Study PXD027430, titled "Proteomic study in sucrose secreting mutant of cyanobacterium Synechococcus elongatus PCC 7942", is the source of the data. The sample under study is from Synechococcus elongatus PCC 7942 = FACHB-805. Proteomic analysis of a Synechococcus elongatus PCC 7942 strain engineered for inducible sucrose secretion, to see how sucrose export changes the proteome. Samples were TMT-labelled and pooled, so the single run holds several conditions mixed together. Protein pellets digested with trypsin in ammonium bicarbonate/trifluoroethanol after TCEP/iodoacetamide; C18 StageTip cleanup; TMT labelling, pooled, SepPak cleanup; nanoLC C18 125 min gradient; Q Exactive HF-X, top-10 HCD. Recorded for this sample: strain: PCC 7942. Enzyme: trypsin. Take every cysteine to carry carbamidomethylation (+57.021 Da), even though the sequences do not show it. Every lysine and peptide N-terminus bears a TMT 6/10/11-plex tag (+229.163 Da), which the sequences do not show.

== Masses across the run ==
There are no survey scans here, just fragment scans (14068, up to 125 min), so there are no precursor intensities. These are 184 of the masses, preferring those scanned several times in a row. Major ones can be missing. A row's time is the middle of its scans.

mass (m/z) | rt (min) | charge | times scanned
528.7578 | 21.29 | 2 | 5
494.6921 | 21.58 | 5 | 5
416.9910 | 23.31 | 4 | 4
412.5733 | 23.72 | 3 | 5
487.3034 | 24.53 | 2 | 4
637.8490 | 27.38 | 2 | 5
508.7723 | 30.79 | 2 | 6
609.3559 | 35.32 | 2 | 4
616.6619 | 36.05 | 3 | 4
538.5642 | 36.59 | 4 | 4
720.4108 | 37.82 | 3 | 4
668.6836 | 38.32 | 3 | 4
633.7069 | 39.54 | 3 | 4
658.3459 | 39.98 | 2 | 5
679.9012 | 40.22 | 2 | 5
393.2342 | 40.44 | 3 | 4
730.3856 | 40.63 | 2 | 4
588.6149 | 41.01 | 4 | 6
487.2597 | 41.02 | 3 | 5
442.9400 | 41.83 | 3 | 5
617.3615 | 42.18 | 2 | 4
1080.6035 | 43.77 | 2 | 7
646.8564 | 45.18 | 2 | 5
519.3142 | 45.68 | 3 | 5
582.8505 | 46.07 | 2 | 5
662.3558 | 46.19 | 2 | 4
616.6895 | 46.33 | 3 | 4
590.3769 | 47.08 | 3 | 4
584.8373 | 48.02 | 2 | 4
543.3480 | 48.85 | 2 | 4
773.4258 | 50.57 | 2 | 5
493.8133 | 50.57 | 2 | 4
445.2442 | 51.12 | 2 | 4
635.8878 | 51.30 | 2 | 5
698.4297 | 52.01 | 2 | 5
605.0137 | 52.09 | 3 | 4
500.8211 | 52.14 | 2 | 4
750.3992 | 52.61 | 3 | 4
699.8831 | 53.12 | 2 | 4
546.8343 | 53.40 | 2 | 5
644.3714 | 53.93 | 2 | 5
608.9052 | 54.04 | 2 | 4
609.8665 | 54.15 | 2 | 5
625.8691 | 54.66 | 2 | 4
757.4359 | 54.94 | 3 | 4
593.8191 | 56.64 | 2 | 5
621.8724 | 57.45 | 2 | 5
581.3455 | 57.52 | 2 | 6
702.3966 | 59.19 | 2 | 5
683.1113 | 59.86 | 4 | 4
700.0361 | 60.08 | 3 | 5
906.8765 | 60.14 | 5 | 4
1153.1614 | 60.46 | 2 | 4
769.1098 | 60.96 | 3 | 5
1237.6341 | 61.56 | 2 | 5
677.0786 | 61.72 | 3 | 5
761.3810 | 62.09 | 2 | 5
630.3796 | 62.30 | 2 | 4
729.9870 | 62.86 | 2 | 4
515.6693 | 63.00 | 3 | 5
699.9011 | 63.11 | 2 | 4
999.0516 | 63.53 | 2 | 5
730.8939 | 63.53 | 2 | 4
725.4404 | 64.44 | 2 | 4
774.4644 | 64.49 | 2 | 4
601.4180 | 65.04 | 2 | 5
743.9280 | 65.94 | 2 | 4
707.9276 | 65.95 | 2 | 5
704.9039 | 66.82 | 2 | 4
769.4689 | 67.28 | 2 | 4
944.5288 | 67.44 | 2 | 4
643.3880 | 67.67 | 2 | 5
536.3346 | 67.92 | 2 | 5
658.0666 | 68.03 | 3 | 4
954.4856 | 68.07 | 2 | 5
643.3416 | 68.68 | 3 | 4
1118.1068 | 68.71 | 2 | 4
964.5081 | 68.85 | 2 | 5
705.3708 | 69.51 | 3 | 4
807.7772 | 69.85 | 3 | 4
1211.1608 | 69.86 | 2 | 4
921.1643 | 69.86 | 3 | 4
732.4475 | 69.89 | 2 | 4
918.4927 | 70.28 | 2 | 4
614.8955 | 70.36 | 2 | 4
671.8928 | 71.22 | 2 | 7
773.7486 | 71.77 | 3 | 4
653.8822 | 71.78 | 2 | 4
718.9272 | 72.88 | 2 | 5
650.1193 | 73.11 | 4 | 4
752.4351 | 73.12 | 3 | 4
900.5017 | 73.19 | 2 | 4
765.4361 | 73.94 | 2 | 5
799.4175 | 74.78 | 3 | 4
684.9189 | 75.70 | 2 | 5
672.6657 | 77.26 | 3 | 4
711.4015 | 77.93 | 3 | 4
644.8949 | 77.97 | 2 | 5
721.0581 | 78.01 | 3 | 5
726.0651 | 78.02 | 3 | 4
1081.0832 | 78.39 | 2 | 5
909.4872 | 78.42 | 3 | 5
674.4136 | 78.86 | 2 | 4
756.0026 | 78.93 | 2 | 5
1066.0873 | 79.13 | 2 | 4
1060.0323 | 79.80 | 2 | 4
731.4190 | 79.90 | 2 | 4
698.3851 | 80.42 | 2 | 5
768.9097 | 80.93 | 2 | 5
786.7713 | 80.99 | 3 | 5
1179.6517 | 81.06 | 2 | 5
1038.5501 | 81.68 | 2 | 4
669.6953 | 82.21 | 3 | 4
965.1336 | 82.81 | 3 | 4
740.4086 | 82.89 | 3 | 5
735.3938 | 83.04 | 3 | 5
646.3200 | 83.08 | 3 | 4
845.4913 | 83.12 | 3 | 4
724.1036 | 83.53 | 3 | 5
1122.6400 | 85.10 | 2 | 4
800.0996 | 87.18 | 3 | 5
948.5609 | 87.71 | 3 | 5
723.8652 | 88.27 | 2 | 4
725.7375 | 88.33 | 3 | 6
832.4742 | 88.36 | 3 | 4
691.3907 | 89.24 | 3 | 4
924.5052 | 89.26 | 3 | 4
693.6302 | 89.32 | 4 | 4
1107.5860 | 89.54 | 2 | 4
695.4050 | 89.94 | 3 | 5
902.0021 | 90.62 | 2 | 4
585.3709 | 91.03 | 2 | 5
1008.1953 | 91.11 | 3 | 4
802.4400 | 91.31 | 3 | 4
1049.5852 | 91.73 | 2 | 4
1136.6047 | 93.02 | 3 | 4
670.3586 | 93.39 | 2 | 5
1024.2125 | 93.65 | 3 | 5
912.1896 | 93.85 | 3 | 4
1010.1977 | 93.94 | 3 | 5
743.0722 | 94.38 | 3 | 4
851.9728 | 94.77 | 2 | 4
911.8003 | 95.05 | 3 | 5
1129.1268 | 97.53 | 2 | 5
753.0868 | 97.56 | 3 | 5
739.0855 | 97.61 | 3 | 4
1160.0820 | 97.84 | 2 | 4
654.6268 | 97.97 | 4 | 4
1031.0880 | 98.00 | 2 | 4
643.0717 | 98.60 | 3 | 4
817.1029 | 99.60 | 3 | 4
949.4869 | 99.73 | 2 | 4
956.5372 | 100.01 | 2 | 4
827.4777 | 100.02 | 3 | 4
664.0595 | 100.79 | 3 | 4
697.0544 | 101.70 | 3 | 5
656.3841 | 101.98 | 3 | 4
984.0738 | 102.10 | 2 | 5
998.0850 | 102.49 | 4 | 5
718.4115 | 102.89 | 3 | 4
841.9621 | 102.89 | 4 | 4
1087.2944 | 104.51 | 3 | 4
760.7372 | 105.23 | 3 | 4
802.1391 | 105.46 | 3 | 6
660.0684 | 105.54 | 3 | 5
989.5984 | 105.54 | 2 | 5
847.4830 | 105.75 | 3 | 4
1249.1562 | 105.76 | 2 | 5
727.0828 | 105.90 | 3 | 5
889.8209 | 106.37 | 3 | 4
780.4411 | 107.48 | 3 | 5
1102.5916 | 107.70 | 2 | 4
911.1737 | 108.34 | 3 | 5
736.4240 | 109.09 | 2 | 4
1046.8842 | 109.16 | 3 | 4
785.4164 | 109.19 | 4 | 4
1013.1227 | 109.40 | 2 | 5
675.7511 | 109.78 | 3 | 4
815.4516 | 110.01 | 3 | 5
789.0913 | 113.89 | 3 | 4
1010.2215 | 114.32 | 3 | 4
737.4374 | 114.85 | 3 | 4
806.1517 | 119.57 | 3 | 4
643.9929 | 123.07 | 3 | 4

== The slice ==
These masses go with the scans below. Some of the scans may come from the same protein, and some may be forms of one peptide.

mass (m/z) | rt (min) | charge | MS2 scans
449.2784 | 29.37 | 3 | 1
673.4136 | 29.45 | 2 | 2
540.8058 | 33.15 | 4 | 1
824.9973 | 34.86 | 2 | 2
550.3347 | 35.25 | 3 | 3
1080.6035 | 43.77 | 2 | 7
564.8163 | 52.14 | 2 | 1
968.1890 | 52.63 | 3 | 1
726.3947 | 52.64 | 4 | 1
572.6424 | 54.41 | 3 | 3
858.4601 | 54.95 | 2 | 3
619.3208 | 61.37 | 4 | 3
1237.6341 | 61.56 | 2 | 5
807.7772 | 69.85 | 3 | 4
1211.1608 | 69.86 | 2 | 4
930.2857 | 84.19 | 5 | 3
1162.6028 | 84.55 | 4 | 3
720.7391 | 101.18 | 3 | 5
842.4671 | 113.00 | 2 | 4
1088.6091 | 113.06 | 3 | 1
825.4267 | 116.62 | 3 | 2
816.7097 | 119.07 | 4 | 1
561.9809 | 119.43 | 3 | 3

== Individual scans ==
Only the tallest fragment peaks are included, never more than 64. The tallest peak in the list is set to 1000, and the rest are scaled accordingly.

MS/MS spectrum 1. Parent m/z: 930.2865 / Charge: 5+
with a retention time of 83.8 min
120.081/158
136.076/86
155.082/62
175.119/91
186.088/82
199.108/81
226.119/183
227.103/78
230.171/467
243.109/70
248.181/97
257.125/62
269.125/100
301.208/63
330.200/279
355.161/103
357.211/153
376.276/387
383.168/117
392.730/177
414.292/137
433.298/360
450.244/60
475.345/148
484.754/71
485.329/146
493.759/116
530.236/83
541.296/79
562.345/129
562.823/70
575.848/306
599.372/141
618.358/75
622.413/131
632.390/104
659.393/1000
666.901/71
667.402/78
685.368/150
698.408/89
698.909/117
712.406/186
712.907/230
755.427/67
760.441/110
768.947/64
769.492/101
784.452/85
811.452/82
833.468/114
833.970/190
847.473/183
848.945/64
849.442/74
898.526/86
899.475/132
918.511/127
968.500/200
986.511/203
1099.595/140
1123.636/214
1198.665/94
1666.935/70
Peak labels: y1 +K at 376.276 | y2 +G at 433.298 | y3 +E at 562.345 | y4 +P at 659.393 | y4^2+ at 330.200 | y5 +T at 760.441 | y6 +S at 847.473 | y7 +A at 918.511 | b1 +A at 301.208 | b2 +L at 414.292 | b3 +A at 485.329 | b4 +N at 599.372 | b6 +NA at 784.452 | b7 +D at 899.475 | b8 +S at 986.511 | b9 +L at 1099.595 | b10 +V at 1198.665 | b8-H2O at 968.500 | int(PG) at 155.082 | int(AN) at 186.088 | int(TP) at 199.108 | int(PE) at 227.103 | int(NGA) at 243.109 | int(AAN) at 257.125 | int(PGN) at 269.125 | int(PGNN) at 383.168 | int(PGNNF) at 530.236 | int(YSKF) at 755.427 | Imm-F at 120.081 | Imm-Y at 136.076 | intact tag at 230.171
Potential peptides:
1. ALANNADSLVNGAANAVYSKFPYTTSTPGNNFASTPEGK, 90%
From: C-phycocyanin alpha subunit (cpcA1, P13530) (or a close relative)

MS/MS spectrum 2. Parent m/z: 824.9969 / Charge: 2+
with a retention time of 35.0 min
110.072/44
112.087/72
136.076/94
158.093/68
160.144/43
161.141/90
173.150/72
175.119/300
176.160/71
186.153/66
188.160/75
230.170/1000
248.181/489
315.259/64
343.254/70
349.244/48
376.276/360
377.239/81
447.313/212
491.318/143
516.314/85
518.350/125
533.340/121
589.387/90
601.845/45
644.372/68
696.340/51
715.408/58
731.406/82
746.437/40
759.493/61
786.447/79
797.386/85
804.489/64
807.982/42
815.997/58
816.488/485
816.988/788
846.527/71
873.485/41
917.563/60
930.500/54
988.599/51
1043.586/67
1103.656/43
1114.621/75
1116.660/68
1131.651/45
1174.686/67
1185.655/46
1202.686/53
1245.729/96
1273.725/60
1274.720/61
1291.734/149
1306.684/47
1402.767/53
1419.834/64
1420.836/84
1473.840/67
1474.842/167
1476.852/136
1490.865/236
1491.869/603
Peak labels: y1 +K at 376.276 | y2 +A at 447.313 | y3 +A at 518.350 | y4 +A at 589.387 | y6 +GL at 759.493 | y7 +S at 846.527 | y8 +A at 917.563 | y9 +A at 988.599 | y10 +Q at 1116.660 | b1 +F at 377.239 | b2 +R at 533.340 | b9 at 1131.651 | b10 +A at 1202.686 | b10^2+ at 601.845 | b11 +A at 1273.725 | b2-NH3 at 516.314 | b3-NH3 at 644.372 | b4-NH3 at 715.408 | b5-NH3 at 786.447 | b6-NH3 at 873.485 | b7-NH3 at 930.500 | b8-NH3 at 1043.586 | b9-NH3 at 1114.621 | b10-NH3 at 1185.655 | a1 at 349.244 | a9 at 1103.656 | a10 at 1174.686 | a11 at 1245.729 | p-H2O^2+ at 815.997 | p-NH3^2+ at 816.488 | Imm-R-NH3 at 112.087 | intact tag at 230.170 | p-NH3^2+ M+1 at 816.988 | b11 M+1 at 1274.720
Potential peptides:
1. FRQAASGLAAAK, 99%
From: C-phycocyanin alpha subunit (cpcA1, P13530) (or a close relative)

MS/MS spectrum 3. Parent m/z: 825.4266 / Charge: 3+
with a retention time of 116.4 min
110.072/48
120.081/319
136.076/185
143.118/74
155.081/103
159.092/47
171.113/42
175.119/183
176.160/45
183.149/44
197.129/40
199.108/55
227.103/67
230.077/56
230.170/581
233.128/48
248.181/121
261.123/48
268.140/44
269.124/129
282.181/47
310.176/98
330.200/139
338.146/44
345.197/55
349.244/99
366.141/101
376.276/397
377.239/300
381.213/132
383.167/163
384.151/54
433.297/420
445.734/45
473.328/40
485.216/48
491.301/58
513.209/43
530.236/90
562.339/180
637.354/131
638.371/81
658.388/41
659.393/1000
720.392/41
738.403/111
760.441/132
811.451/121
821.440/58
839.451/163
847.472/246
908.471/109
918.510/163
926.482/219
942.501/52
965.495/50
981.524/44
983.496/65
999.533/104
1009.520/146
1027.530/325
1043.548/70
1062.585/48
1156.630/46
Against scan 1, the neutral mass is about 2173.14 Da lighter. Shared peaks include scan 1's y1, y2, y3, y4, y4^2+, y5, y6 and y7.
Peak labels: y1 +K at 376.276 | y2 +G at 433.297 | y3 +E at 562.339 | y4 +P at 659.393 | y4^2+ at 330.200 | y5 +T at 760.441 | y6 +S at 847.472 | y7 +A at 918.510 | b1 +F at 377.239 | b3 +PY at 637.354 | b4 +T at 738.403 | b5 +T at 839.451 | b6 +S at 926.482 | b7 +T at 1027.530 | b4-H2O at 720.392 | b5-H2O at 821.440 | b6-H2O at 908.471 | b7-H2O at 1009.520 | a1 at 349.244 | a5 at 811.451 | a7 at 999.533 | int(PG) at 155.081 | int(TP-CO) at 171.113 | int(TP) at 199.108 | int(PE) at 227.103 | int(PY-CO) at 233.128 | int(PY) at 261.123 | int(PGN) at 269.124 | int(PGNN) at 383.167 | int(PGNNF) at 530.236 | Imm-F at 120.081 | Imm-Y at 136.076 | intact tag at 230.170
Potential peptides:
1. FPYTTSTPGNNFASTPEGK, 99%
From: C-phycocyanin alpha subunit (cpcA1, P13530) (or a close relative)

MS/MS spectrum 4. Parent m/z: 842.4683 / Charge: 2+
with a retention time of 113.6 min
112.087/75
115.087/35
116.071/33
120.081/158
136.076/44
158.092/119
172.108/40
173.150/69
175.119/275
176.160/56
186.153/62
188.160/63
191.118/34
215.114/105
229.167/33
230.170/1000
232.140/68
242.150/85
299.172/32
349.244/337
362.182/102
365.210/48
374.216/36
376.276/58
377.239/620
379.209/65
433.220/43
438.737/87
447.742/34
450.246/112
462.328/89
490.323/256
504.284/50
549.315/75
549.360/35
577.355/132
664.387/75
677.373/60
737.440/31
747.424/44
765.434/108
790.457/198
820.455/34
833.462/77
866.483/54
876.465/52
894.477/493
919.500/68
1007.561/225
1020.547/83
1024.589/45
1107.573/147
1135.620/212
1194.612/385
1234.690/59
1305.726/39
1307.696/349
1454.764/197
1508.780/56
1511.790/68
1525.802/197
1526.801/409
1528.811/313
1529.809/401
Peak labels: y1 +R at 175.119 | y2 +G at 232.140 | y3 +F at 379.209 | y4 +A at 450.246 | y5 +V at 549.315 | y6 +Q at 677.373 | y7 +L at 790.457 | y8 +E at 919.500 | y9 +T at 1020.547 | y10 +S at 1107.573 | y11 +S at 1194.612 | y12 +L at 1307.696 | b1 +F at 377.239 | b2 +L at 490.323 | b3 +S at 577.355 | b4 +S at 664.387 | b5 +T at 765.434 | b6 +E at 894.477 | b7 +L at 1007.561 | b8 +Q at 1135.620 | b9 +V at 1234.690 | b10 +A at 1305.726 | y1-NH3 at 158.092 | y2-NH3 at 215.114 | y3-NH3 at 362.182 | y4-NH3 at 433.220 | b5-H2O at 747.424 | b6-H2O at 876.465 | a1 at 349.244 | a2 at 462.328 | a3 at 549.360 | a5 at 737.440 | a6 at 866.483 | p-H2O^2+ at 833.462 | int(LQ) at 242.150 | int(QVA) at 299.172 | Imm-R-NH3 at 112.087 | Imm-F at 120.081 | intact tag at 230.170
Potential peptides:
1. FLSSTELQVAFGR, 99%
From: C-phycocyanin alpha subunit (cpcA1, P13530)

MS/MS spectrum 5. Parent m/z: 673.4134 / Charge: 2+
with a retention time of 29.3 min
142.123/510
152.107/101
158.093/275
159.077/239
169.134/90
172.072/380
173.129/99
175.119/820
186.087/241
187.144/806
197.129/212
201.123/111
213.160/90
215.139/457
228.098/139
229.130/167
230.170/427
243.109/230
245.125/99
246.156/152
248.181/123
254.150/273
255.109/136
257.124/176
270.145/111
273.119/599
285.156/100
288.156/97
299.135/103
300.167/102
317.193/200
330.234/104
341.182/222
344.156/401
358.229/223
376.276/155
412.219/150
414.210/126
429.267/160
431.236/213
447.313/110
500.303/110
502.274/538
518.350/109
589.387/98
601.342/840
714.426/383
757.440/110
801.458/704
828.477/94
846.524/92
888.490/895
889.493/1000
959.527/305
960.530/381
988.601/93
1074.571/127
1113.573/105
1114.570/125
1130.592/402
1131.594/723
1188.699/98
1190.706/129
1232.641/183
Against scan 2, this peptide measures about 303.17 Da lighter. The peaks in common include that scan's y1, y2, y3, y4, y7 and y9. Shifted by that mass: scan 2's b9 to 828.477 (b7 here).
Peak labels: y1 +K at 376.276 | y2 +A at 447.313 | y3 +A at 518.350 | y4 +A at 589.387 | y7 +SGL at 846.524 | y9 +AA at 988.601 | b1 +Q at 358.229 | b2 +A at 429.267 | b3 +A at 500.303 | b6 +SGL at 757.440 | b7 +A at 828.477 | a1 at 330.234 | intact tag at 230.170
Potential peptides:
1. QAASGLAAAK, 90%
From: C-phycocyanin alpha subunit (cpcA1, P13530) (or a close relative)

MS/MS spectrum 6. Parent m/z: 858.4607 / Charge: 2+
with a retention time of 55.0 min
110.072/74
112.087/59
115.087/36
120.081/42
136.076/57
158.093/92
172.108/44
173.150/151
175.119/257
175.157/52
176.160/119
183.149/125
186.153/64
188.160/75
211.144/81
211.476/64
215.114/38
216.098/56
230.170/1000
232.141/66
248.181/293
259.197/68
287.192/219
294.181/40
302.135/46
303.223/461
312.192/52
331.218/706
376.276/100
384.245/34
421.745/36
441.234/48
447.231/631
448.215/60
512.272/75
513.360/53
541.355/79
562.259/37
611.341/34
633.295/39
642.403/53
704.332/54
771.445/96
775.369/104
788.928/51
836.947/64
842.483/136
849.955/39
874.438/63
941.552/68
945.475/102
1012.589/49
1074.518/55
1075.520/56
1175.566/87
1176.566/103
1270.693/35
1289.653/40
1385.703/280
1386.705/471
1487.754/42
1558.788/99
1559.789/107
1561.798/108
Peak labels: y1 +R at 175.119 | y2 +G at 232.141 | y4 +SQ at 447.231 | y5 +D at 562.259 | y6 +A at 633.295 | y7 +A at 704.332 | y8 +A at 775.369 | y9 +V at 874.438 | y10 +A at 945.475 | y11 +E at 1074.518 | y12 +T at 1175.566 | y14 +PL at 1385.703 | b1 +T at 331.218 | b3 +PL at 541.355 | b4 +T at 642.403 | b5 +E at 771.445 | b6 +A at 842.483 | b7 +V at 941.552 | b8 +A at 1012.589 | y1-NH3 at 158.093 | y2-NH3 at 215.114 | a1 at 303.223 | a3 at 513.360 | p-NH3^2+ at 849.955 | int(PL-CO) at 183.149 | int(PL) at 211.144 | int(SQ) at 216.098 | int(PLT-H2O) at 294.181 | int(TEA) at 302.135 | int(PLT) at 312.192 | int(PLTE) at 441.234 | int(PLTEA) at 512.272 | int(PLTEAV) at 611.341 | Imm-R-NH3 at 112.087 | intact tag at 230.170 | y11 M+1 at 1075.520 | y12 M+1 at 1176.566 | y14 M+1 at 1386.705
Potential peptides:
1. TPLTEAVAAADSQGR, 99%
From: C-phycocyanin alpha subunit (cpcA1, P13530) (or a close relative)

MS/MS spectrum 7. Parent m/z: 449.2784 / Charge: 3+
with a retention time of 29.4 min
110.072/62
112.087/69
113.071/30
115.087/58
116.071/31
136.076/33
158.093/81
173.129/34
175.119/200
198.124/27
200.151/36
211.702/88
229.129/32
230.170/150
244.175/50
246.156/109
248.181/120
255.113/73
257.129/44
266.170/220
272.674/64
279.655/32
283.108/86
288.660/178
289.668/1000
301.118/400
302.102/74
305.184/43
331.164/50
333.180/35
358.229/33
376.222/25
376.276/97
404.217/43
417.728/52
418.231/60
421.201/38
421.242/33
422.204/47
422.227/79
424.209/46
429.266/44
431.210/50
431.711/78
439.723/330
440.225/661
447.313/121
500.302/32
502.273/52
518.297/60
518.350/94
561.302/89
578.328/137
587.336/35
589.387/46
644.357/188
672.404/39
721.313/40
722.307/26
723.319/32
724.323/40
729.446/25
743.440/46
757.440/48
Same neutral mass as scan 5, at another charge and at about the same time. Recurring here: scan 5's b1, b2, b3, b6, y1, y2, y3 and y4.
Peak labels: y1 +K at 376.276 | y2 +A at 447.313 | y3 +A at 518.350 | y4 +A at 589.387 | b1 +Q at 358.229 | b2 +A at 429.266 | b3 +A at 500.302 | b4 +S at 587.336 | b5 +G at 644.357 | b6 +L at 757.440 | a6 at 729.446 | intact tag at 230.170
Potential peptides:
1. QAASGLAAAK, 90%
From: C-phycocyanin alpha subunit (cpcA1, P13530) (or a close relative)

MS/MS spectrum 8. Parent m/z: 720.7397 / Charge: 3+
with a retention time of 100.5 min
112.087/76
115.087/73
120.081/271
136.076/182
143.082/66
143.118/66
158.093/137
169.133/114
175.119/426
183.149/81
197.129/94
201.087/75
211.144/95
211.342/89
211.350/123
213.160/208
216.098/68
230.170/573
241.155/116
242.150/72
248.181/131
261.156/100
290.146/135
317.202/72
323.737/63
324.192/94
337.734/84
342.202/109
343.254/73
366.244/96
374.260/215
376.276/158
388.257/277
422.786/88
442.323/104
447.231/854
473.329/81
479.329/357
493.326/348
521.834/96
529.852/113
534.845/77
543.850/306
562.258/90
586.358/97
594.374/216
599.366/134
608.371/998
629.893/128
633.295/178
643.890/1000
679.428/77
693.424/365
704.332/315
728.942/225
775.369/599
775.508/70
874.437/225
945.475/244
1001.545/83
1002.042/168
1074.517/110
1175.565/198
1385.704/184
Compared with scan 6, the neutral mass is about 444.29 Da heavier. Recurring here: scan 6's y6, y7, y8, y9, y10, y11, y12 and y14. Shifted by that mass: scan 6's b1 to 775.508 (b3 here).
Peak labels: y1 +R at 175.119 | y4 +SQG at 447.231 | y5 +D at 562.258 | y6 +A at 633.295 | y7 +A at 704.332 | y8 +A at 775.369 | y9 +V at 874.437 | y10 +A at 945.475 | y11 +E at 1074.517 | y12 +T at 1175.565 | y14 +PL at 1385.704 | b1 +S at 317.202 | b2^2+ +K at 337.734 | b3 +T at 775.508 | b3^2+ at 388.257 | b5^2+ +PL at 493.326 | b6^2+ +T at 543.850 | b7^2+ +E at 608.371 | b8^2+ +A at 643.890 | b9^2+ +V at 693.424 | b10^2+ +A at 728.942 | y1-NH3 at 158.093 | b6-H2O^2+ at 534.845 | b7-H2O^2+ at 599.366 | int(AA-CO) at 115.087 | int(AA) at 143.082 | int(PL-CO) at 183.149 | int(EA) at 201.087 | int(PL) at 211.144 | int(SQ) at 216.098 | int(AVA) at 242.150 | Imm-R-NH3 at 112.087 | intact tag at 230.170
Potential peptides:
1. SKTPLTEAVAAADSQGR, 99%
From: C-phycocyanin alpha subunit (cpcA1, P13530) (or a close relative)

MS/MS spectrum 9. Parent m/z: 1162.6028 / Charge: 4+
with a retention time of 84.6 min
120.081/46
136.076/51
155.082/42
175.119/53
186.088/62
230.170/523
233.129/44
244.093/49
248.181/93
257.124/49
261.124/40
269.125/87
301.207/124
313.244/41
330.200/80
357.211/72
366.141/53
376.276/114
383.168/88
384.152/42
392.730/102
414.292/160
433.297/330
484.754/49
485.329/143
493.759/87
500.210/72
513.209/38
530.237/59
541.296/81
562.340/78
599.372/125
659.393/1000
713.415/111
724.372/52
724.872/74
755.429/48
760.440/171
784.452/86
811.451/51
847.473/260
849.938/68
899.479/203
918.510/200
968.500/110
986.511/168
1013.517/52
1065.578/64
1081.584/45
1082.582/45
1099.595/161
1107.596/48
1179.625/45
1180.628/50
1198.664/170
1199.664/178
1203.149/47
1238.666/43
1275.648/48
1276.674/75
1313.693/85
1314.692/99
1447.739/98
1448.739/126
The same neutral mass as scan 1, in a different charge state. The peaks in common include scan 1's y1, y2, y3, y4, y4^2+, y5, y6 and y7.
Peak labels: y1 +K at 376.276 | y2 +G at 433.297 | y3 +E at 562.340 | y4 +P at 659.393 | y4^2+ at 330.200 | y5 +T at 760.440 | y6 +S at 847.473 | y7 +A at 918.510 | y8 +F at 1065.578 | y9 +N at 1179.625 | y12 +PGN at 1447.739 | y12^2+ at 724.372 | b1 +A at 301.207 | b2 +L at 414.292 | b3 +A at 485.329 | b4 +N at 599.372 | b5 +N at 713.415 | b6 +A at 784.452 | b7 +D at 899.479 | b8 +S at 986.511 | b9 +L at 1099.595 | b10 +V at 1198.664 | y10-H2O at 1275.648 | b8-H2O at 968.500 | b9-H2O at 1081.584 | int(PG) at 155.082 | int(AN) at 186.088 | int(PY-CO) at 233.129 | int(AAN) at 257.124 | int(PY) at 261.124 | int(PGN) at 269.125 | int(PGNN) at 383.168 | int(PGNNF) at 530.237 | int(YSKF) at 755.429 | Imm-F at 120.081 | Imm-Y at 136.076 | intact tag at 230.170 | y12^2+ M+1 at 724.872 | b9-H2O M+1 at 1082.582 | y9 M+1 at 1180.628 | b10 M+1 at 1199.664 | y12 M+1 at 1448.739
Potential peptides:
1. ALANNADSLVNGAANAVYSKFPYTTSTPGNNFASTPEGK, 99%
From: C-phycocyanin alpha subunit (cpcA1, P13530) (or a close relative)

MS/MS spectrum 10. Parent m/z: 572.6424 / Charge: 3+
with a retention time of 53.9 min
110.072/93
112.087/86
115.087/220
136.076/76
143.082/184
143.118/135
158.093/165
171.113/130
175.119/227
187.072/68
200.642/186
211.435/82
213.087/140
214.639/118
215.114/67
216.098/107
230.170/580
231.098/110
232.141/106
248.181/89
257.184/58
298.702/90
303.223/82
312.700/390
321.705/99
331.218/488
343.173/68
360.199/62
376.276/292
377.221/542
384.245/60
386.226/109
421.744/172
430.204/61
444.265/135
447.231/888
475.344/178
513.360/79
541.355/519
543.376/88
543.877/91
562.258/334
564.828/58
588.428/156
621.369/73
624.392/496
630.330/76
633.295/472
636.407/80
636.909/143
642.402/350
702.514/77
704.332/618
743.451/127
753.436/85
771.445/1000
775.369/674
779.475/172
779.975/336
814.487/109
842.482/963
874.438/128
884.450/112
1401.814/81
The same neutral mass as scan 6, in a different charge state. The peaks in common include that scan's y1, y2, y4, y5, y6, y7, y8 and y9.
Peak labels: y1 +R at 175.119 | y2 +G at 232.141 | y3 +Q at 360.199 | y4 +S at 447.231 | y5 +D at 562.258 | y6 +A at 633.295 | y7 +A at 704.332 | y8 +A at 775.369 | y9 +V at 874.438 | b1 +T at 331.218 | b3 +PL at 541.355 | b4 +T at 642.402 | b5 +E at 771.445 | b6 +A at 842.482 | y1-NH3 at 158.093 | y2-NH3 at 215.114 | y3-NH3 at 343.173 | y4-NH3 at 430.204 | b4-H2O at 624.392 | b5-H2O at 753.436 | a1 at 303.223 | a3 at 513.360 | a5 at 743.451 | a6 at 814.487 | int(AA-CO) at 115.087 | int(AA) at 143.082 | int(AV-CO) at 143.118 | int(AV) at 171.113 | int(AD) at 187.072 | int(TE-H2O) at 213.087 | int(SQ) at 216.098 | int(TE) at 231.098 | Imm-R-NH3 at 112.087 | intact tag at 230.170
Potential peptides:
1. TPLTEAVAAADSQGR, 99%
From: C-phycocyanin alpha subunit (cpcA1, P13530) (or a close relative)

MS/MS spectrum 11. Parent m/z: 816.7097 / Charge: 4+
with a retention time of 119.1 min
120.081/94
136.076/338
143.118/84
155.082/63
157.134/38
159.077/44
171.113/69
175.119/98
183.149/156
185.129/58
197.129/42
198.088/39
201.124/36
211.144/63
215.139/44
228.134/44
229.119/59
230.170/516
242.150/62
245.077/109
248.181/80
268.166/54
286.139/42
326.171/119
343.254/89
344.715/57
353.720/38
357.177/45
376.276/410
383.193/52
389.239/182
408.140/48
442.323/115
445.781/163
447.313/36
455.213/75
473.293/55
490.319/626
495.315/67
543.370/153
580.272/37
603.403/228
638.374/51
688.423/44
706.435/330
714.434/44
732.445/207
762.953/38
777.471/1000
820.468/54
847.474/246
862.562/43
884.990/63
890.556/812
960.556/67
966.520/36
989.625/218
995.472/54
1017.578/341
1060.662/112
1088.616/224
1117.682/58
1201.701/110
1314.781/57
Peak labels: y1 +K at 376.276 | y2 +N at 490.319 | y3 +I at 603.403 | y4 +E at 732.445 | y5 +D at 847.474 | y6 +L at 960.556 | y7 +G at 1017.578 | y8 +A at 1088.616 | y9 +L at 1201.701 | y10 +L at 1314.781 | b1 +I at 343.254 | b2 +V at 442.323 | b3 +T at 543.370 | b4 +Y at 706.435 | b5 +A at 777.471 | b6 +L at 890.556 | b7 +V at 989.625 | b8 +A at 1060.662 | b9 +G at 1117.682 | y2-NH3 at 473.293 | y4-H2O at 714.434 | b4-H2O at 688.423 | a6 at 862.562 | int(VA-CO) at 143.118 | int(GP) at 155.082 | int(AL-CO) at 157.134 | int(GT) at 159.077 | int(VA) at 171.113 | int(PI-CO) at 183.149 | int(AL) at 185.129 | int(VT) at 201.124 | int(PI) at 211.144 | int(IN) at 228.134 | int(ID) at 229.119 | int(LAG) at 242.150 | int(DE) at 245.077 | int(GPI) at 268.166 | int(GLD) at 286.139 | int(PID) at 326.171 | int(EIN) at 357.177 | int(GPID) at 383.193 | int(DEY) at 408.140 | int(PIDE) at 455.213 | Imm-Y at 136.076 | intact tag at 230.170
Potential peptides:
1. IVTYALVAGGTGPIDEYLLAGLDEINK, 99%
From: C-phycocyanin alpha subunit (cpcA1, P13530) (or a close relative)

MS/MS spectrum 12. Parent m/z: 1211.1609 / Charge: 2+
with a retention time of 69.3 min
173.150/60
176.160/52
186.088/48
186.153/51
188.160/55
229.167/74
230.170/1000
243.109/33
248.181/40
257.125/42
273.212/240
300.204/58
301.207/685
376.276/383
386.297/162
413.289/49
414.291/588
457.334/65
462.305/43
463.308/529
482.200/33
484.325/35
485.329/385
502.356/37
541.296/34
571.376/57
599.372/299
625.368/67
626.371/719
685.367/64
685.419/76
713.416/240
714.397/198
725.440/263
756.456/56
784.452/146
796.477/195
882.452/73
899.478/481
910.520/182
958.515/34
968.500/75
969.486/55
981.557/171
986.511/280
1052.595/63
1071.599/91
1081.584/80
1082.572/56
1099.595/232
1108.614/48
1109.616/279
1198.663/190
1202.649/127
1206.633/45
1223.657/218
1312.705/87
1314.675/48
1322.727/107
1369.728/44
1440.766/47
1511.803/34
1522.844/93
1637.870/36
Against scan 9, this peptide measures about 2226.07 Da lighter. Shared peaks include scan 9's b4, b5, b6, b7, b8, b9, b10 and y1.
Peak labels: y1 +K at 376.276 | y2 +S at 463.308 | y3 +Y at 626.371 | y4 +V at 725.440 | y5 +A at 796.477 | y6 +N at 910.520 | y7 +A at 981.557 | y8 +A at 1052.595 | y9 +G at 1109.616 | y10 +N at 1223.657 | y11 +V at 1322.727 | y13 +SL at 1522.844 | y14 +D at 1637.870 | b1 +A at 301.207 | b2 +L at 414.291 | b3 +A at 485.329 | b4 +N at 599.372 | b5 +N at 713.416 | b6 +A at 784.452 | b7 +D at 899.478 | b8 +S at 986.511 | b9 +L at 1099.595 | b10 +V at 1198.663 | b11 +N at 1312.705 | b12 +G at 1369.728 | b13 +A at 1440.766 | b14 +A at 1511.803 | y10-NH3 at 1206.633 | b7-NH3 at 882.452 | b8-H2O at 968.500 | b8-NH3 at 969.486 | b9-H2O at 1081.584 | b9-NH3 at 1082.572 | a1 at 273.212 | a2 at 386.297 | a3 at 457.334 | a4 at 571.376 | a5 at 685.419 | a6 at 756.456 | a8 at 958.515 | a9 at 1071.599 | p-NH3^2+ at 1202.649 | int(AN) at 186.088 | int(NGA) at 243.109 | int(AAN) at 257.125 | intact tag at 230.170
Potential peptides:
1. ALANNADSLVNGAANAVYSK, 99%
From: C-phycocyanin alpha subunit (cpcA1, P13530) (or a close relative)

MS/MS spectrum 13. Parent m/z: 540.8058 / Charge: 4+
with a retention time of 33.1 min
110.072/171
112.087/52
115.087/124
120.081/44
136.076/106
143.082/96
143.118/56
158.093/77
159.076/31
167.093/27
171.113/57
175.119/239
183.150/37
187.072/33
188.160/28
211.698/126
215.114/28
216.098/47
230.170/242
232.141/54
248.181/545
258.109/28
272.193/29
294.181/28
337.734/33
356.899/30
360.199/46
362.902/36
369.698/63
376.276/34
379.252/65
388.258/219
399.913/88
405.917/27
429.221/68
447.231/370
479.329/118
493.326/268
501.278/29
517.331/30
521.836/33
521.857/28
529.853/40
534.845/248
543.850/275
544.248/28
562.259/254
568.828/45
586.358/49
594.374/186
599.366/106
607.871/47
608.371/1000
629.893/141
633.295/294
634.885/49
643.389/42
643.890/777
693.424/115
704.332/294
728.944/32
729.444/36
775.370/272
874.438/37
The same neutral mass as scan 8, at another charge, but 67 min earlier. The peaks in common include scan 8's b10^2+, y1, y4, y5, y6, y7, y8 and y9.
Peak labels: y1 +R at 175.119 | y2 +G at 232.141 | y3 +Q at 360.199 | y4 +S at 447.231 | y5 +D at 562.259 | y6 +A at 633.295 | y7 +A at 704.332 | y8 +A at 775.370 | y9 +V at 874.438 | b2^2+ +SK at 337.734 | b3^2+ +T at 388.258 | b5^2+ +PL at 493.326 | b6^2+ +T at 543.850 | b7^2+ +E at 608.371 | b8^2+ +A at 643.890 | b9^2+ +V at 693.424 | b10^2+ +A at 728.944 | y1-NH3 at 158.093 | y2-NH3 at 215.114 | y4-H2O at 429.221 | y5-H2O at 544.248 | b3-H2O^2+ at 379.252 | b6-H2O^2+ at 534.845 | b7-H2O^2+ at 599.366 | b8-H2O^2+ at 634.885 | int(AA-CO) at 115.087 | int(AA) at 143.082 | int(AV-CO) at 143.118 | int(AD-CO) at 159.076 | int(AV) at 171.113 | int(AD) at 187.072 | int(SQ) at 216.098 | int(AAD) at 258.109 | Imm-R-NH3 at 112.087 | intact tag at 230.170 | b10^2+ M+1 at 729.444
Potential peptides:
1. SKTPLTEAVAAADSQGR, 99%
From: C-phycocyanin alpha subunit (cpcA1, P13530) (or a close relative)

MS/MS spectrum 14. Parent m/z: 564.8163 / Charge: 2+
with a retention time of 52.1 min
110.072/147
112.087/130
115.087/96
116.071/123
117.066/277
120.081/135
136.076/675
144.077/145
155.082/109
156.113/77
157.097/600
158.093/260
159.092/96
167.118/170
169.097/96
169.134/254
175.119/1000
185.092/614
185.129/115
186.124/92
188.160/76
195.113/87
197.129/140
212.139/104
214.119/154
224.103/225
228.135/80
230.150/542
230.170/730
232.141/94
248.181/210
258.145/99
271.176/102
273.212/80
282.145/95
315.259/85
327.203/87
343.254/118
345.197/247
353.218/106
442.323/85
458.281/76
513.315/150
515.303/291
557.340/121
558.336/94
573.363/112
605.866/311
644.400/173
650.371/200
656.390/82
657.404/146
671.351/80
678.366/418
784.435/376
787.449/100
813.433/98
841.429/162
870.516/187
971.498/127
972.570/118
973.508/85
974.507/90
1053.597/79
Peak labels: y1 +R at 175.119 | y5 at 671.351 | y6 +I at 784.435 | b1 +D at 345.197 | b2 +I at 458.281 | b3 +G at 515.303 | b4 +Y at 678.366 | b5 +Y at 841.429 | y1-NH3 at 158.093 | y2-NH3 at 271.176 | a4 at 650.371 | a5 at 813.433 | Imm-R-NH3 at 112.087 | Imm-Y at 136.076 | intact tag at 230.170
Potential peptides:
1. DIGYYLR, 99%
From: C-phycocyanin alpha subunit (cpcA1, P13530) (or a close relative)
Probably mixed in: IVMAPLTR [z=2] - b2 at 442.323 | y5 at 557.340 | b3 at 573.363 | b4 at 644.400 | y7 at 787.449

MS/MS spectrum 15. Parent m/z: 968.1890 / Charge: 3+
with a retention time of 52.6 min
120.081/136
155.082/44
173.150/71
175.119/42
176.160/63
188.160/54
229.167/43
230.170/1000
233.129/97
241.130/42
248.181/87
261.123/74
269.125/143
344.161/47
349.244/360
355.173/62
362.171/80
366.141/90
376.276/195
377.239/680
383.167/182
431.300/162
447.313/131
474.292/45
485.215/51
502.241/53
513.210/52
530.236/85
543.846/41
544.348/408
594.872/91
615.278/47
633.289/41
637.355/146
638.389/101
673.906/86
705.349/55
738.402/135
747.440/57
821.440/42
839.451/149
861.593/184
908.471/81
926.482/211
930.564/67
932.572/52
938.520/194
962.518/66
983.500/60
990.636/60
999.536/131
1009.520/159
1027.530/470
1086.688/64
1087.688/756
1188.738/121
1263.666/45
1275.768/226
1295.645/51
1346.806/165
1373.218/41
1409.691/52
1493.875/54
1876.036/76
Against scan 3, this peptide measures about 428.29 Da heavier. Recurring here: that scan's b1, b3, b4, b5, b6, b7 and y1. Moved by the same mass, divided by the ion's charge: that scan's y2 to 861.593 (y4 here), y3 to 990.636 (y5 here), y4 to 1087.688 (y6 here), y4^2+ to 544.348 (y6^2+ here), y5 to 1188.738 (y7 here).
Peak labels: y1 +K at 376.276 | y2 +A at 447.313 | y4 +GK at 861.593 | y4^2+ at 431.300 | y5 +E at 990.636 | y6 +P at 1087.688 | y6^2+ at 544.348 | y7 +T at 1188.738 | y7^2+ at 594.872 | y8 +S at 1275.768 | y8^2+ at 638.389 | y9 +A at 1346.806 | y9^2+ at 673.906 | y10 +F at 1493.875 | y10^2+ at 747.440 | y14 at 1876.036 | y14^2+ at 938.520 | y20^2+ at 1263.666 | b1 +F at 377.239 | b2 +P at 474.292 | b3 +Y at 637.355 | b4 +T at 738.402 | b5 +T at 839.451 | b6 +S at 926.482 | b7 +T at 1027.530 | b10 +PGN at 1295.645 | b11 +N at 1409.691 | b5-H2O at 821.440 | b6-H2O at 908.471 | b7-H2O at 1009.520 | a1 at 349.244 | a7 at 999.536 | p-NH3^3+ at 962.518 | int(PG) at 155.082 | int(PY-CO) at 233.129 | int(PY) at 261.123 | int(PGN) at 269.125 | int(PYT-H2O) at 344.161 | int(PYT) at 362.171 | int(PGNN) at 383.167 | int(PGNNF) at 530.236 | Imm-F at 120.081 | intact tag at 230.170
Potential peptides:
1. FPYTTSTPGNNFASTPEGKAK, 99%
From: C-phycocyanin alpha subunit (cpcA1, P13530) (or a close relative)

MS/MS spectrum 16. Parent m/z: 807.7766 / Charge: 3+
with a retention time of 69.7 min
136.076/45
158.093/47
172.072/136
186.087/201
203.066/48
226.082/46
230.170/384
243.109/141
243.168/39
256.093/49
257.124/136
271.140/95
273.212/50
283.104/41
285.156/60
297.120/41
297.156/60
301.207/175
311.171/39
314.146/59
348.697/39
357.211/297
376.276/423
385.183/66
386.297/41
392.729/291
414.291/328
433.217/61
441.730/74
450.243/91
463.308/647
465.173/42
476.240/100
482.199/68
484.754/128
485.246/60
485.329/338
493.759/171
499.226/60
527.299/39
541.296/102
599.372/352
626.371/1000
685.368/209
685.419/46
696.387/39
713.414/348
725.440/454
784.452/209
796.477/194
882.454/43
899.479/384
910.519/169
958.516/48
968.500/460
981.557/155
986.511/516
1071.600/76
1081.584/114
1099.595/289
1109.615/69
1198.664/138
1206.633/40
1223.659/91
Same neutral mass as scan 12, at another charge and at about the same time. The peaks in common include that scan's y2, y3, y4, y5, y6, y7, y9 and y10.
Peak labels: y1 +K at 376.276 | y2 +S at 463.308 | y3 +Y at 626.371 | y4 +V at 725.440 | y5 +A at 796.477 | y6 +N at 910.519 | y7 +A at 981.557 | y9 +GA at 1109.615 | y10 +N at 1223.659 | b1 +A at 301.207 | b2 +L at 414.291 | b3 +A at 485.329 | b4 +N at 599.372 | b5 +N at 713.414 | b6 +A at 784.452 | b7 +D at 899.479 | b8 +S at 986.511 | b9 +L at 1099.595 | b10 +V at 1198.664 | y10-NH3 at 1206.633 | b5-NH3 at 696.387 | b7-NH3 at 882.454 | b8-H2O at 968.500 | b9-H2O at 1081.584 | a1 at 273.212 | a2 at 386.297 | a5 at 685.419 | a8 at 958.516 | a9 at 1071.600 | int(AN-CO) at 158.093 | int(NG) at 172.072 | int(AN) at 186.087 | int(DS) at 203.066 | int(NGA) at 243.109 | int(AAN) at 257.124 | int(VNG) at 271.140 | int(NAV) at 285.156 | int(NGAA) at 314.146 | Imm-Y at 136.076 | intact tag at 230.170
Potential peptides:
1. ALANNADSLVNGAANAVYSK, 99%
From: C-phycocyanin alpha subunit (cpcA1, P13530) (or a close relative)

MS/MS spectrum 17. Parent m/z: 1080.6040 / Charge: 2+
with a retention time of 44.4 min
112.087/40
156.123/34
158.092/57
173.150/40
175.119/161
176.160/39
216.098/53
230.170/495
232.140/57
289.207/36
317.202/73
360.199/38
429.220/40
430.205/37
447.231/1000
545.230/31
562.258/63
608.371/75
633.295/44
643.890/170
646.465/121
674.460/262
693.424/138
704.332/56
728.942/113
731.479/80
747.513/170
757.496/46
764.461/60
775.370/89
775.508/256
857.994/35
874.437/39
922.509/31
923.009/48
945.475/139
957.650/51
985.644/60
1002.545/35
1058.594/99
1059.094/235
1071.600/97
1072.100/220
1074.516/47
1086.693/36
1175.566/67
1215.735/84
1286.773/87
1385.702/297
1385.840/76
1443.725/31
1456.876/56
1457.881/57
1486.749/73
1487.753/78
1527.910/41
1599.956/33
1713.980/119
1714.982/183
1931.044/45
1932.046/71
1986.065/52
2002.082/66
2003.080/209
Same neutral mass as scan 13, at another charge, but 11 min later. Shared peaks include scan 13's y2, y3, y4, y5, y6, y7, y8 and y9.
Peak labels: y1 +R at 175.119 | y2 +G at 232.140 | y3 +Q at 360.199 | y4 +S at 447.231 | y5 +D at 562.258 | y6 +A at 633.295 | y7 +A at 704.332 | y8 +A at 775.370 | y9 +V at 874.437 | y10 +A at 945.475 | y11 +E at 1074.516 | y12 +T at 1175.566 | y14 +PL at 1385.702 | y15 +T at 1486.749 | y16^2+ +K at 922.509 | b1 +S at 317.202 | b2 +K at 674.460 | b3 +T at 775.508 | b5 +PL at 985.644 | b6 +T at 1086.693 | b7 +E at 1215.735 | b8 +A at 1286.773 | b8^2+ at 643.890 | b9 +V at 1385.840 | b9^2+ at 693.424 | b10 +A at 1456.876 | b10^2+ at 728.942 | b11 +A at 1527.910 | b11^2+ at 764.461 | b13 +AD at 1713.980 | y1-NH3 at 158.092 | y4-H2O at 429.220 | y4-NH3 at 430.205 | y5-NH3 at 545.230 | b3-H2O at 757.496 | a1 at 289.207 | a2 at 646.465 | a3 at 747.513 | a5 at 957.650 | p-H2O^2+ at 1071.600 | p-NH3^2+ at 1072.100 | int(SQ) at 216.098 | Imm-R-NH3 at 112.087 | intact tag at 230.170 | y16^2+ M+1 at 923.009 | b10 M+1 at 1457.881 | y15 M+1 at 1487.753 | b13 M+1 at 1714.982
Potential peptides:
1. SKTPLTEAVAAADSQGR, 99%
From: C-phycocyanin alpha subunit (cpcA1, P13530) (or a close relative)

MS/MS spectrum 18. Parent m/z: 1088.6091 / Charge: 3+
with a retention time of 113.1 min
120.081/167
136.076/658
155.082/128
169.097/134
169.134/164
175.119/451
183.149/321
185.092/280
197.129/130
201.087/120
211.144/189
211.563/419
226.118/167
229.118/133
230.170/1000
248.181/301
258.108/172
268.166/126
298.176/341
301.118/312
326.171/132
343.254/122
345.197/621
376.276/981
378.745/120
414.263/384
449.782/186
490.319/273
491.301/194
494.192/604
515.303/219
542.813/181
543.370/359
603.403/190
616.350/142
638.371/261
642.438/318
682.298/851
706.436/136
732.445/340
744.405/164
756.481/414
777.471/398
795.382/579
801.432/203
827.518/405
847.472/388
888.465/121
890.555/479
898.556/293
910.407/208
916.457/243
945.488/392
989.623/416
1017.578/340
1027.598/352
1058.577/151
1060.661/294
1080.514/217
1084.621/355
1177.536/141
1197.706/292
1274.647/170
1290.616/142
The same neutral mass as scan 11, in a different charge state, but 6 min earlier. Recurring here: scan 11's b7, b8, y1, y2, y3, y4, y5 and y7.
Peak labels: y1 +K at 376.276 | y2 +N at 490.319 | y3 +I at 603.403 | y4 +E at 732.445 | y5 +D at 847.472 | y7 +GL at 1017.578 | b1 +I at 343.254 | b3 +VT at 543.370 | b4 +Y at 706.436 | b5 +A at 777.471 | b6 +L at 890.555 | b7 +V at 989.623 | b8 +A at 1060.661 | int(GPI) at 268.166 | int(PID) at 326.171 | Imm-Y at 136.076 | intact tag at 230.170
Potential peptides:
1. IVTYALVAGGTGPIDEYLLAGLDEINK, 99%
From: C-phycocyanin alpha subunit (cpcA1, P13530) (or a close relative)
Probably mixed in: VTLVNAAEGLNTTIDVADDTYILDAAEEQGIDLPYSCR [z=4] - y1 at 175.119 | b4 at 642.438 | y5 at 682.298 | b5 at 756.481 | y6 at 795.382 | b6 at 827.518 | b7 at 898.556 | y7 at 910.407 | b8 at 1027.598 | y9 at 1080.514 | b9 at 1084.621 | b10 at 1197.706

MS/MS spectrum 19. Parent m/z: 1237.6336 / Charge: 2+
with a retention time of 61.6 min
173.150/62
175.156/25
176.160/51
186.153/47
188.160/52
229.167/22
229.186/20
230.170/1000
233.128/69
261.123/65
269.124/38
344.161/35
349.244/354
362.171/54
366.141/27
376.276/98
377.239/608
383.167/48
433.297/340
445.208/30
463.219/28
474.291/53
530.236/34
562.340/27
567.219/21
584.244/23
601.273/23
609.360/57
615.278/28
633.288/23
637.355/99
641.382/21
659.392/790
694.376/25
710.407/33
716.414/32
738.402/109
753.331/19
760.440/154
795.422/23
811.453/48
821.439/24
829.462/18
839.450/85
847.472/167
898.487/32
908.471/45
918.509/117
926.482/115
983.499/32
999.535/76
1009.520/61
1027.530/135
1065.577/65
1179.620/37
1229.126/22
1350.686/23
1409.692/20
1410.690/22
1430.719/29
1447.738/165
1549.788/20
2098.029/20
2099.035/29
The same neutral mass as scan 3, at another charge, but 55 min earlier. Recurring here: that scan's b7, y1, y2, y3, y4, y5, y6 and y7.
Peak labels: y1 +K at 376.276 | y2 +G at 433.297 | y3 +E at 562.340 | y4 +P at 659.392 | y5 +T at 760.440 | y6 +S at 847.472 | y7 +A at 918.509 | y8 +F at 1065.577 | y9 +N at 1179.620 | y11 +GN at 1350.686 | y12 +P at 1447.738 | y18 at 2098.029 | b1 +F at 377.239 | b2 +P at 474.291 | b3 +Y at 637.355 | b4 +T at 738.402 | b5 +T at 839.450 | b6 +S at 926.482 | b7 +T at 1027.530 | b11 at 1409.692 | y4-H2O at 641.382 | y6-H2O at 829.462 | y12-NH3 at 1430.719 | b5-H2O at 821.439 | b6-H2O at 908.471 | b7-H2O at 1009.520 | a1 at 349.244 | a3 at 609.360 | a4 at 710.407 | a5 at 811.453 | a6 at 898.487 | a7 at 999.535 | p-NH3^2+ at 1229.126 | int(PY-CO) at 233.128 | int(PY) at 261.123 | int(PGN) at 269.124 | int(PYT-H2O) at 344.161 | int(PYT) at 362.171 | int(PGNN) at 383.167 | int(PYTT) at 463.219 | int(PGNNF) at 530.236 | int(PGNNFA) at 601.273 | intact tag at 230.170 | b11 M+1 at 1410.690 | y18 M+1 at 2099.035
Potential peptides:
1. FPYTTSTPGNNFASTPEGK, 99%
From: C-phycocyanin alpha subunit (cpcA1, P13530) (or a close relative)

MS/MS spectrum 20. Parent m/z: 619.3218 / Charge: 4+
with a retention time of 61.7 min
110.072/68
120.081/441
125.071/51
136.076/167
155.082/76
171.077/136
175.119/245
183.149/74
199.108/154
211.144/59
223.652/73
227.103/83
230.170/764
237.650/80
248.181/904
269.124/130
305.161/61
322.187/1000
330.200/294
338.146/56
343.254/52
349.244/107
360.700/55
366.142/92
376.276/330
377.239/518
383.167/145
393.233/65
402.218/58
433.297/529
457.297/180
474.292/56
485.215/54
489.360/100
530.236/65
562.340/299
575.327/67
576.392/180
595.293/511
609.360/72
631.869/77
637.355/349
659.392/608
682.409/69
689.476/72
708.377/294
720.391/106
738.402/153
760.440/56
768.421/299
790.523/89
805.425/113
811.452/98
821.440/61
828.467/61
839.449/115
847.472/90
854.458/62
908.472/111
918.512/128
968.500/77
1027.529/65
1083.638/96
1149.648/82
The same neutral mass as scan 3, in a different charge state, but 55 min earlier. Recurring here: that scan's y1, y2, y3, y4, y4^2+, y5, y6 and y7.
Peak labels: y1 +K at 376.276 | y2 +G at 433.297 | y3 +E at 562.340 | y4 +P at 659.392 | y4^2+ at 330.200 | y5 +T at 760.440 | y6 +S at 847.472 | y7 +A at 918.512 | b1 +F at 377.239 | b2 +P at 474.292 | b3 +Y at 637.355 | b4 +T at 738.402 | b5 +T at 839.449 | b7 +ST at 1027.529 | b4-H2O at 720.391 | b5-H2O at 821.440 | b6-H2O at 908.472 | a1 at 349.244 | a3 at 609.360 | a5 at 811.452 | int(PGN) at 269.124 | int(PGNN) at 383.167 | int(PGNNF) at 530.236 | Imm-F at 120.081 | Imm-Y at 136.076 | intact tag at 230.170
Potential peptides:
1. FPYTTSTPGNNFASTPEGK, 99%
From: C-phycocyanin alpha subunit (cpcA1, P13530) (or a close relative)
Probably mixed in: LNPQGDNVTLSLK [z=3] - b2 at 457.297 | y2 at 489.360 | y3 at 576.392 | b4 at 682.409 | y4 at 689.476 | y5 at 790.523 | b6 at 854.458 | b7 at 968.500

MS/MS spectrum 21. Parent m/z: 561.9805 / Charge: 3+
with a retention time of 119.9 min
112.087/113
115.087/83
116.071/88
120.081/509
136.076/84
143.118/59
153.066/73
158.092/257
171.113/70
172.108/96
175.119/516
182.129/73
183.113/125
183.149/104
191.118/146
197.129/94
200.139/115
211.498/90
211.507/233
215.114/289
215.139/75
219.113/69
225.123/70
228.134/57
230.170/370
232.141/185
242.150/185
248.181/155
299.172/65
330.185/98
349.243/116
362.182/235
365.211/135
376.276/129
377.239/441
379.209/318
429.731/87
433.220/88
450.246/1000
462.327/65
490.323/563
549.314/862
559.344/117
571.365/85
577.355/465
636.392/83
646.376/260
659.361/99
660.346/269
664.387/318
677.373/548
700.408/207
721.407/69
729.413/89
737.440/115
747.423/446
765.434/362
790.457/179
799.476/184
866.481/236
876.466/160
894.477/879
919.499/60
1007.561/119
The same neutral mass as scan 4, at another charge, but 6 min later. Shared peaks include scan 4's y1, y2, y3, y4, y5, y6, y7 and y8.
Peak labels: y1 +R at 175.119 | y2 +G at 232.141 | y3 +F at 379.209 | y4 +A at 450.246 | y5 +V at 549.314 | y6 +Q at 677.373 | y7 +L at 790.457 | y8 +E at 919.499 | b1 +F at 377.239 | b2 +L at 490.323 | b3 +S at 577.355 | b4 +S at 664.387 | b5 +T at 765.434 | b6 +E at 894.477 | b7 +L at 1007.561 | y1-NH3 at 158.092 | y2-NH3 at 215.114 | y3-NH3 at 362.182 | y4-NH3 at 433.220 | y6-NH3 at 660.346 | b3-H2O at 559.344 | b4-H2O at 646.376 | b5-H2O at 747.423 | b6-H2O at 876.466 | a1 at 349.243 | a2 at 462.327 | a4 at 636.392 | a5 at 737.440 | a6 at 866.481 | int(VA-CO) at 143.118 | int(VA) at 171.113 | int(AF-CO) at 191.118 | int(QV-CO) at 200.139 | int(AF) at 219.113 | int(QV) at 228.134 | int(LQ) at 242.150 | int(QVA) at 299.172 | Imm-R-NH3 at 112.087 | Imm-F at 120.081 | intact tag at 230.170
Potential peptides:
1. FLSSTELQVAFGR, 99%
From: C-phycocyanin alpha subunit (cpcA1, P13530)

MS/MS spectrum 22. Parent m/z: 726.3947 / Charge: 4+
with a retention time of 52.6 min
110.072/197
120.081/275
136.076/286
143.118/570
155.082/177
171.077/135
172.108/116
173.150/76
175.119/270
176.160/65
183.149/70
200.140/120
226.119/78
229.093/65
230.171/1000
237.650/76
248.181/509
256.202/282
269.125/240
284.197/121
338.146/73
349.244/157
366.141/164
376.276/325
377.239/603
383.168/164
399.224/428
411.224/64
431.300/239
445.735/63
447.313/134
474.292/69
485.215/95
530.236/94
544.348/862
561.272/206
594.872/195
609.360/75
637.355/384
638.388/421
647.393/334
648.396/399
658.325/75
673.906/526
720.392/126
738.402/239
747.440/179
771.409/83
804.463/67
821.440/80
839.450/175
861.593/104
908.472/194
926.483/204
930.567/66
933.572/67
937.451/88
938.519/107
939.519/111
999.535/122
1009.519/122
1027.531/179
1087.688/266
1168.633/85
The same neutral mass as scan 15, at another charge and at about the same time. The peaks in common include that scan's y4^2+, y6, y6^2+, y7^2+, y8^2+, y9^2+, y10^2+ and y14^2+.
Peak labels: y1 +K at 376.276 | y2 +A at 447.313 | y4 +GK at 861.593 | y4^2+ at 431.300 | y6 +PE at 1087.688 | y6^2+ at 544.348 | y7^2+ +T at 594.872 | y8^2+ +S at 638.388 | y9^2+ +A at 673.906 | y10^2+ +F at 747.440 | y11^2+ +N at 804.463 | y14^2+ +PGN at 938.519 | b1 +F at 377.239 | b2 +P at 474.292 | b3 +Y at 637.355 | b4 +T at 738.402 | b5 +T at 839.450 | b6 +S at 926.483 | b7 +T at 1027.531 | b4-H2O at 720.392 | b5-H2O at 821.440 | b6-H2O at 908.472 | b7-H2O at 1009.519 | a1 at 349.244 | a3 at 609.360 | a7 at 999.535 | int(PG) at 155.082 | int(NN) at 229.093 | int(PGN) at 269.125 | int(PGNN) at 383.168 | int(PGNNF) at 530.236 | Imm-F at 120.081 | Imm-Y at 136.076 | intact tag at 230.171
Potential peptides:
1. FPYTTSTPGNNFASTPEGKAK, 99%
From: C-phycocyanin alpha subunit (cpcA1, P13530) (or a close relative)

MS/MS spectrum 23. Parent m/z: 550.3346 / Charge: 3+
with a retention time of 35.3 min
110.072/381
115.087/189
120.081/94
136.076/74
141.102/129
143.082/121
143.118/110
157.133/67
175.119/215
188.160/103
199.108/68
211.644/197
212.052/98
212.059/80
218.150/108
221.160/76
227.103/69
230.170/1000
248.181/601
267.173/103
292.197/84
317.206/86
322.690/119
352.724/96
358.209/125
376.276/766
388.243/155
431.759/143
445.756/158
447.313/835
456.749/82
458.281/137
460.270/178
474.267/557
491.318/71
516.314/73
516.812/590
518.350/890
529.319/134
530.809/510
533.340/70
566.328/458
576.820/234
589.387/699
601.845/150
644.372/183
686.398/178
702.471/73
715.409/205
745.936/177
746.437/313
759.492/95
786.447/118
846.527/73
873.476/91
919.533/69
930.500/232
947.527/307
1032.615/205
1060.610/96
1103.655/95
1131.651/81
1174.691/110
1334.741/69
The same neutral mass as scan 2, at another charge and at about the same time. The peaks in common include scan 2's b9, b10^2+, y1, y2, y3, y4, y6 and y7.
Peak labels: y1 +K at 376.276 | y2 +A at 447.313 | y3 +A at 518.350 | y4 +A at 589.387 | y5 +L at 702.471 | y6 +G at 759.492 | y7 +S at 846.527 | b2 +FR at 533.340 | b2^2+ at 267.173 | b6^2+ at 445.756 | b7 +G at 947.527 | b7^2+ at 474.267 | b8 +L at 1060.610 | b8^2+ at 530.809 | b9 +A at 1131.651 | b9^2+ at 566.328 | b10^2+ +A at 601.845 | b2-NH3 at 516.314 | b3-NH3 at 644.372 | b3-NH3^2+ at 322.690 | b4-NH3 at 715.409 | b4-NH3^2+ at 358.209 | b5-NH3 at 786.447 | b6-NH3 at 873.476 | b7-NH3 at 930.500 | a7 at 919.533 | a8 at 1032.615 | a9 at 1103.655 | int(AA-CO) at 115.087 | int(AA) at 143.082 | Imm-F at 120.081 | intact tag at 230.170
Potential peptides:
1. FRQAASGLAAAK, 99%
From: C-phycocyanin alpha subunit (cpcA1, P13530) (or a close relative)

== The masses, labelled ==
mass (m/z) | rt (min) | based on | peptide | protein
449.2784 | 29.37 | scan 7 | QAASGLAAAK | cpcA1 (or a close relative)
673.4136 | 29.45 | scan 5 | QAASGLAAAK | cpcA1 (or a close relative)
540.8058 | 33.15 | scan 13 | SKTPLTEAVAAADSQGR | cpcA1 (or a close relative)
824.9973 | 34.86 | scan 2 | FRQAASGLAAAK | cpcA1 (or a close relative)
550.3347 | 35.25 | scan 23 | FRQAASGLAAAK | cpcA1 (or a close relative)
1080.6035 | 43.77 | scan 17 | SKTPLTEAVAAADSQGR | cpcA1 (or a close relative)
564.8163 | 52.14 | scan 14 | DIGYYLR | cpcA1 (or a close relative)
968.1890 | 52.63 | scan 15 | FPYTTSTPGNNFASTPEGKAK | cpcA1 (or a close relative)
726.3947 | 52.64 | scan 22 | FPYTTSTPGNNFASTPEGKAK | cpcA1 (or a close relative)
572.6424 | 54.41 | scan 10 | TPLTEAVAAADSQGR | cpcA1 (or a close relative)
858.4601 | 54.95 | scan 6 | TPLTEAVAAADSQGR | cpcA1 (or a close relative)
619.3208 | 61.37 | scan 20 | FPYTTSTPGNNFASTPEGK | cpcA1 (or a close relative)
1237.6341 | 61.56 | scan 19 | FPYTTSTPGNNFASTPEGK | cpcA1 (or a close relative)
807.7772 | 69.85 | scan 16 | ALANNADSLVNGAANAVYSK | cpcA1 (or a close relative)
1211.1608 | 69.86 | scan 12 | ALANNADSLVNGAANAVYSK | cpcA1 (or a close relative)
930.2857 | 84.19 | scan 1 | ALANNADSLVNGAANAVYSKFPYTTSTPGNNFASTPEGK | cpcA1 (or a close relative)
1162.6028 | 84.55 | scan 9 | ALANNADSLVNGAANAVYSKFPYTTSTPGNNFASTPEGK | cpcA1 (or a close relative)
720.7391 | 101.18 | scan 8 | SKTPLTEAVAAADSQGR | cpcA1 (or a close relative)
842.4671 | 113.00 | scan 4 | FLSSTELQVAFGR | cpcA1
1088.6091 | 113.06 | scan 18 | IVTYALVAGGTGPIDEYLLAGLDEINK | cpcA1 (or a close relative)
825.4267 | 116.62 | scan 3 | FPYTTSTPGNNFASTPEGK | cpcA1 (or a close relative)
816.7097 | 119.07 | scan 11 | IVTYALVAGGTGPIDEYLLAGLDEINK | cpcA1 (or a close relative)
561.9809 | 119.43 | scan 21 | FLSSTELQVAFGR | cpcA1

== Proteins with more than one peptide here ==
- Scans 1, 2, 3, 4, 5, 6, 7, 8, 9, 10, 11, 12, 13, 14, 15, 16, 17, 18, 19, 20, 21, 22 and 23: 11 peptides of C-phycocyanin alpha subunit (cpcA1, P13530). These scans cover residues 2-84 and 88-121 of its 163 residues. 10 of the peptides could also come from a close relative.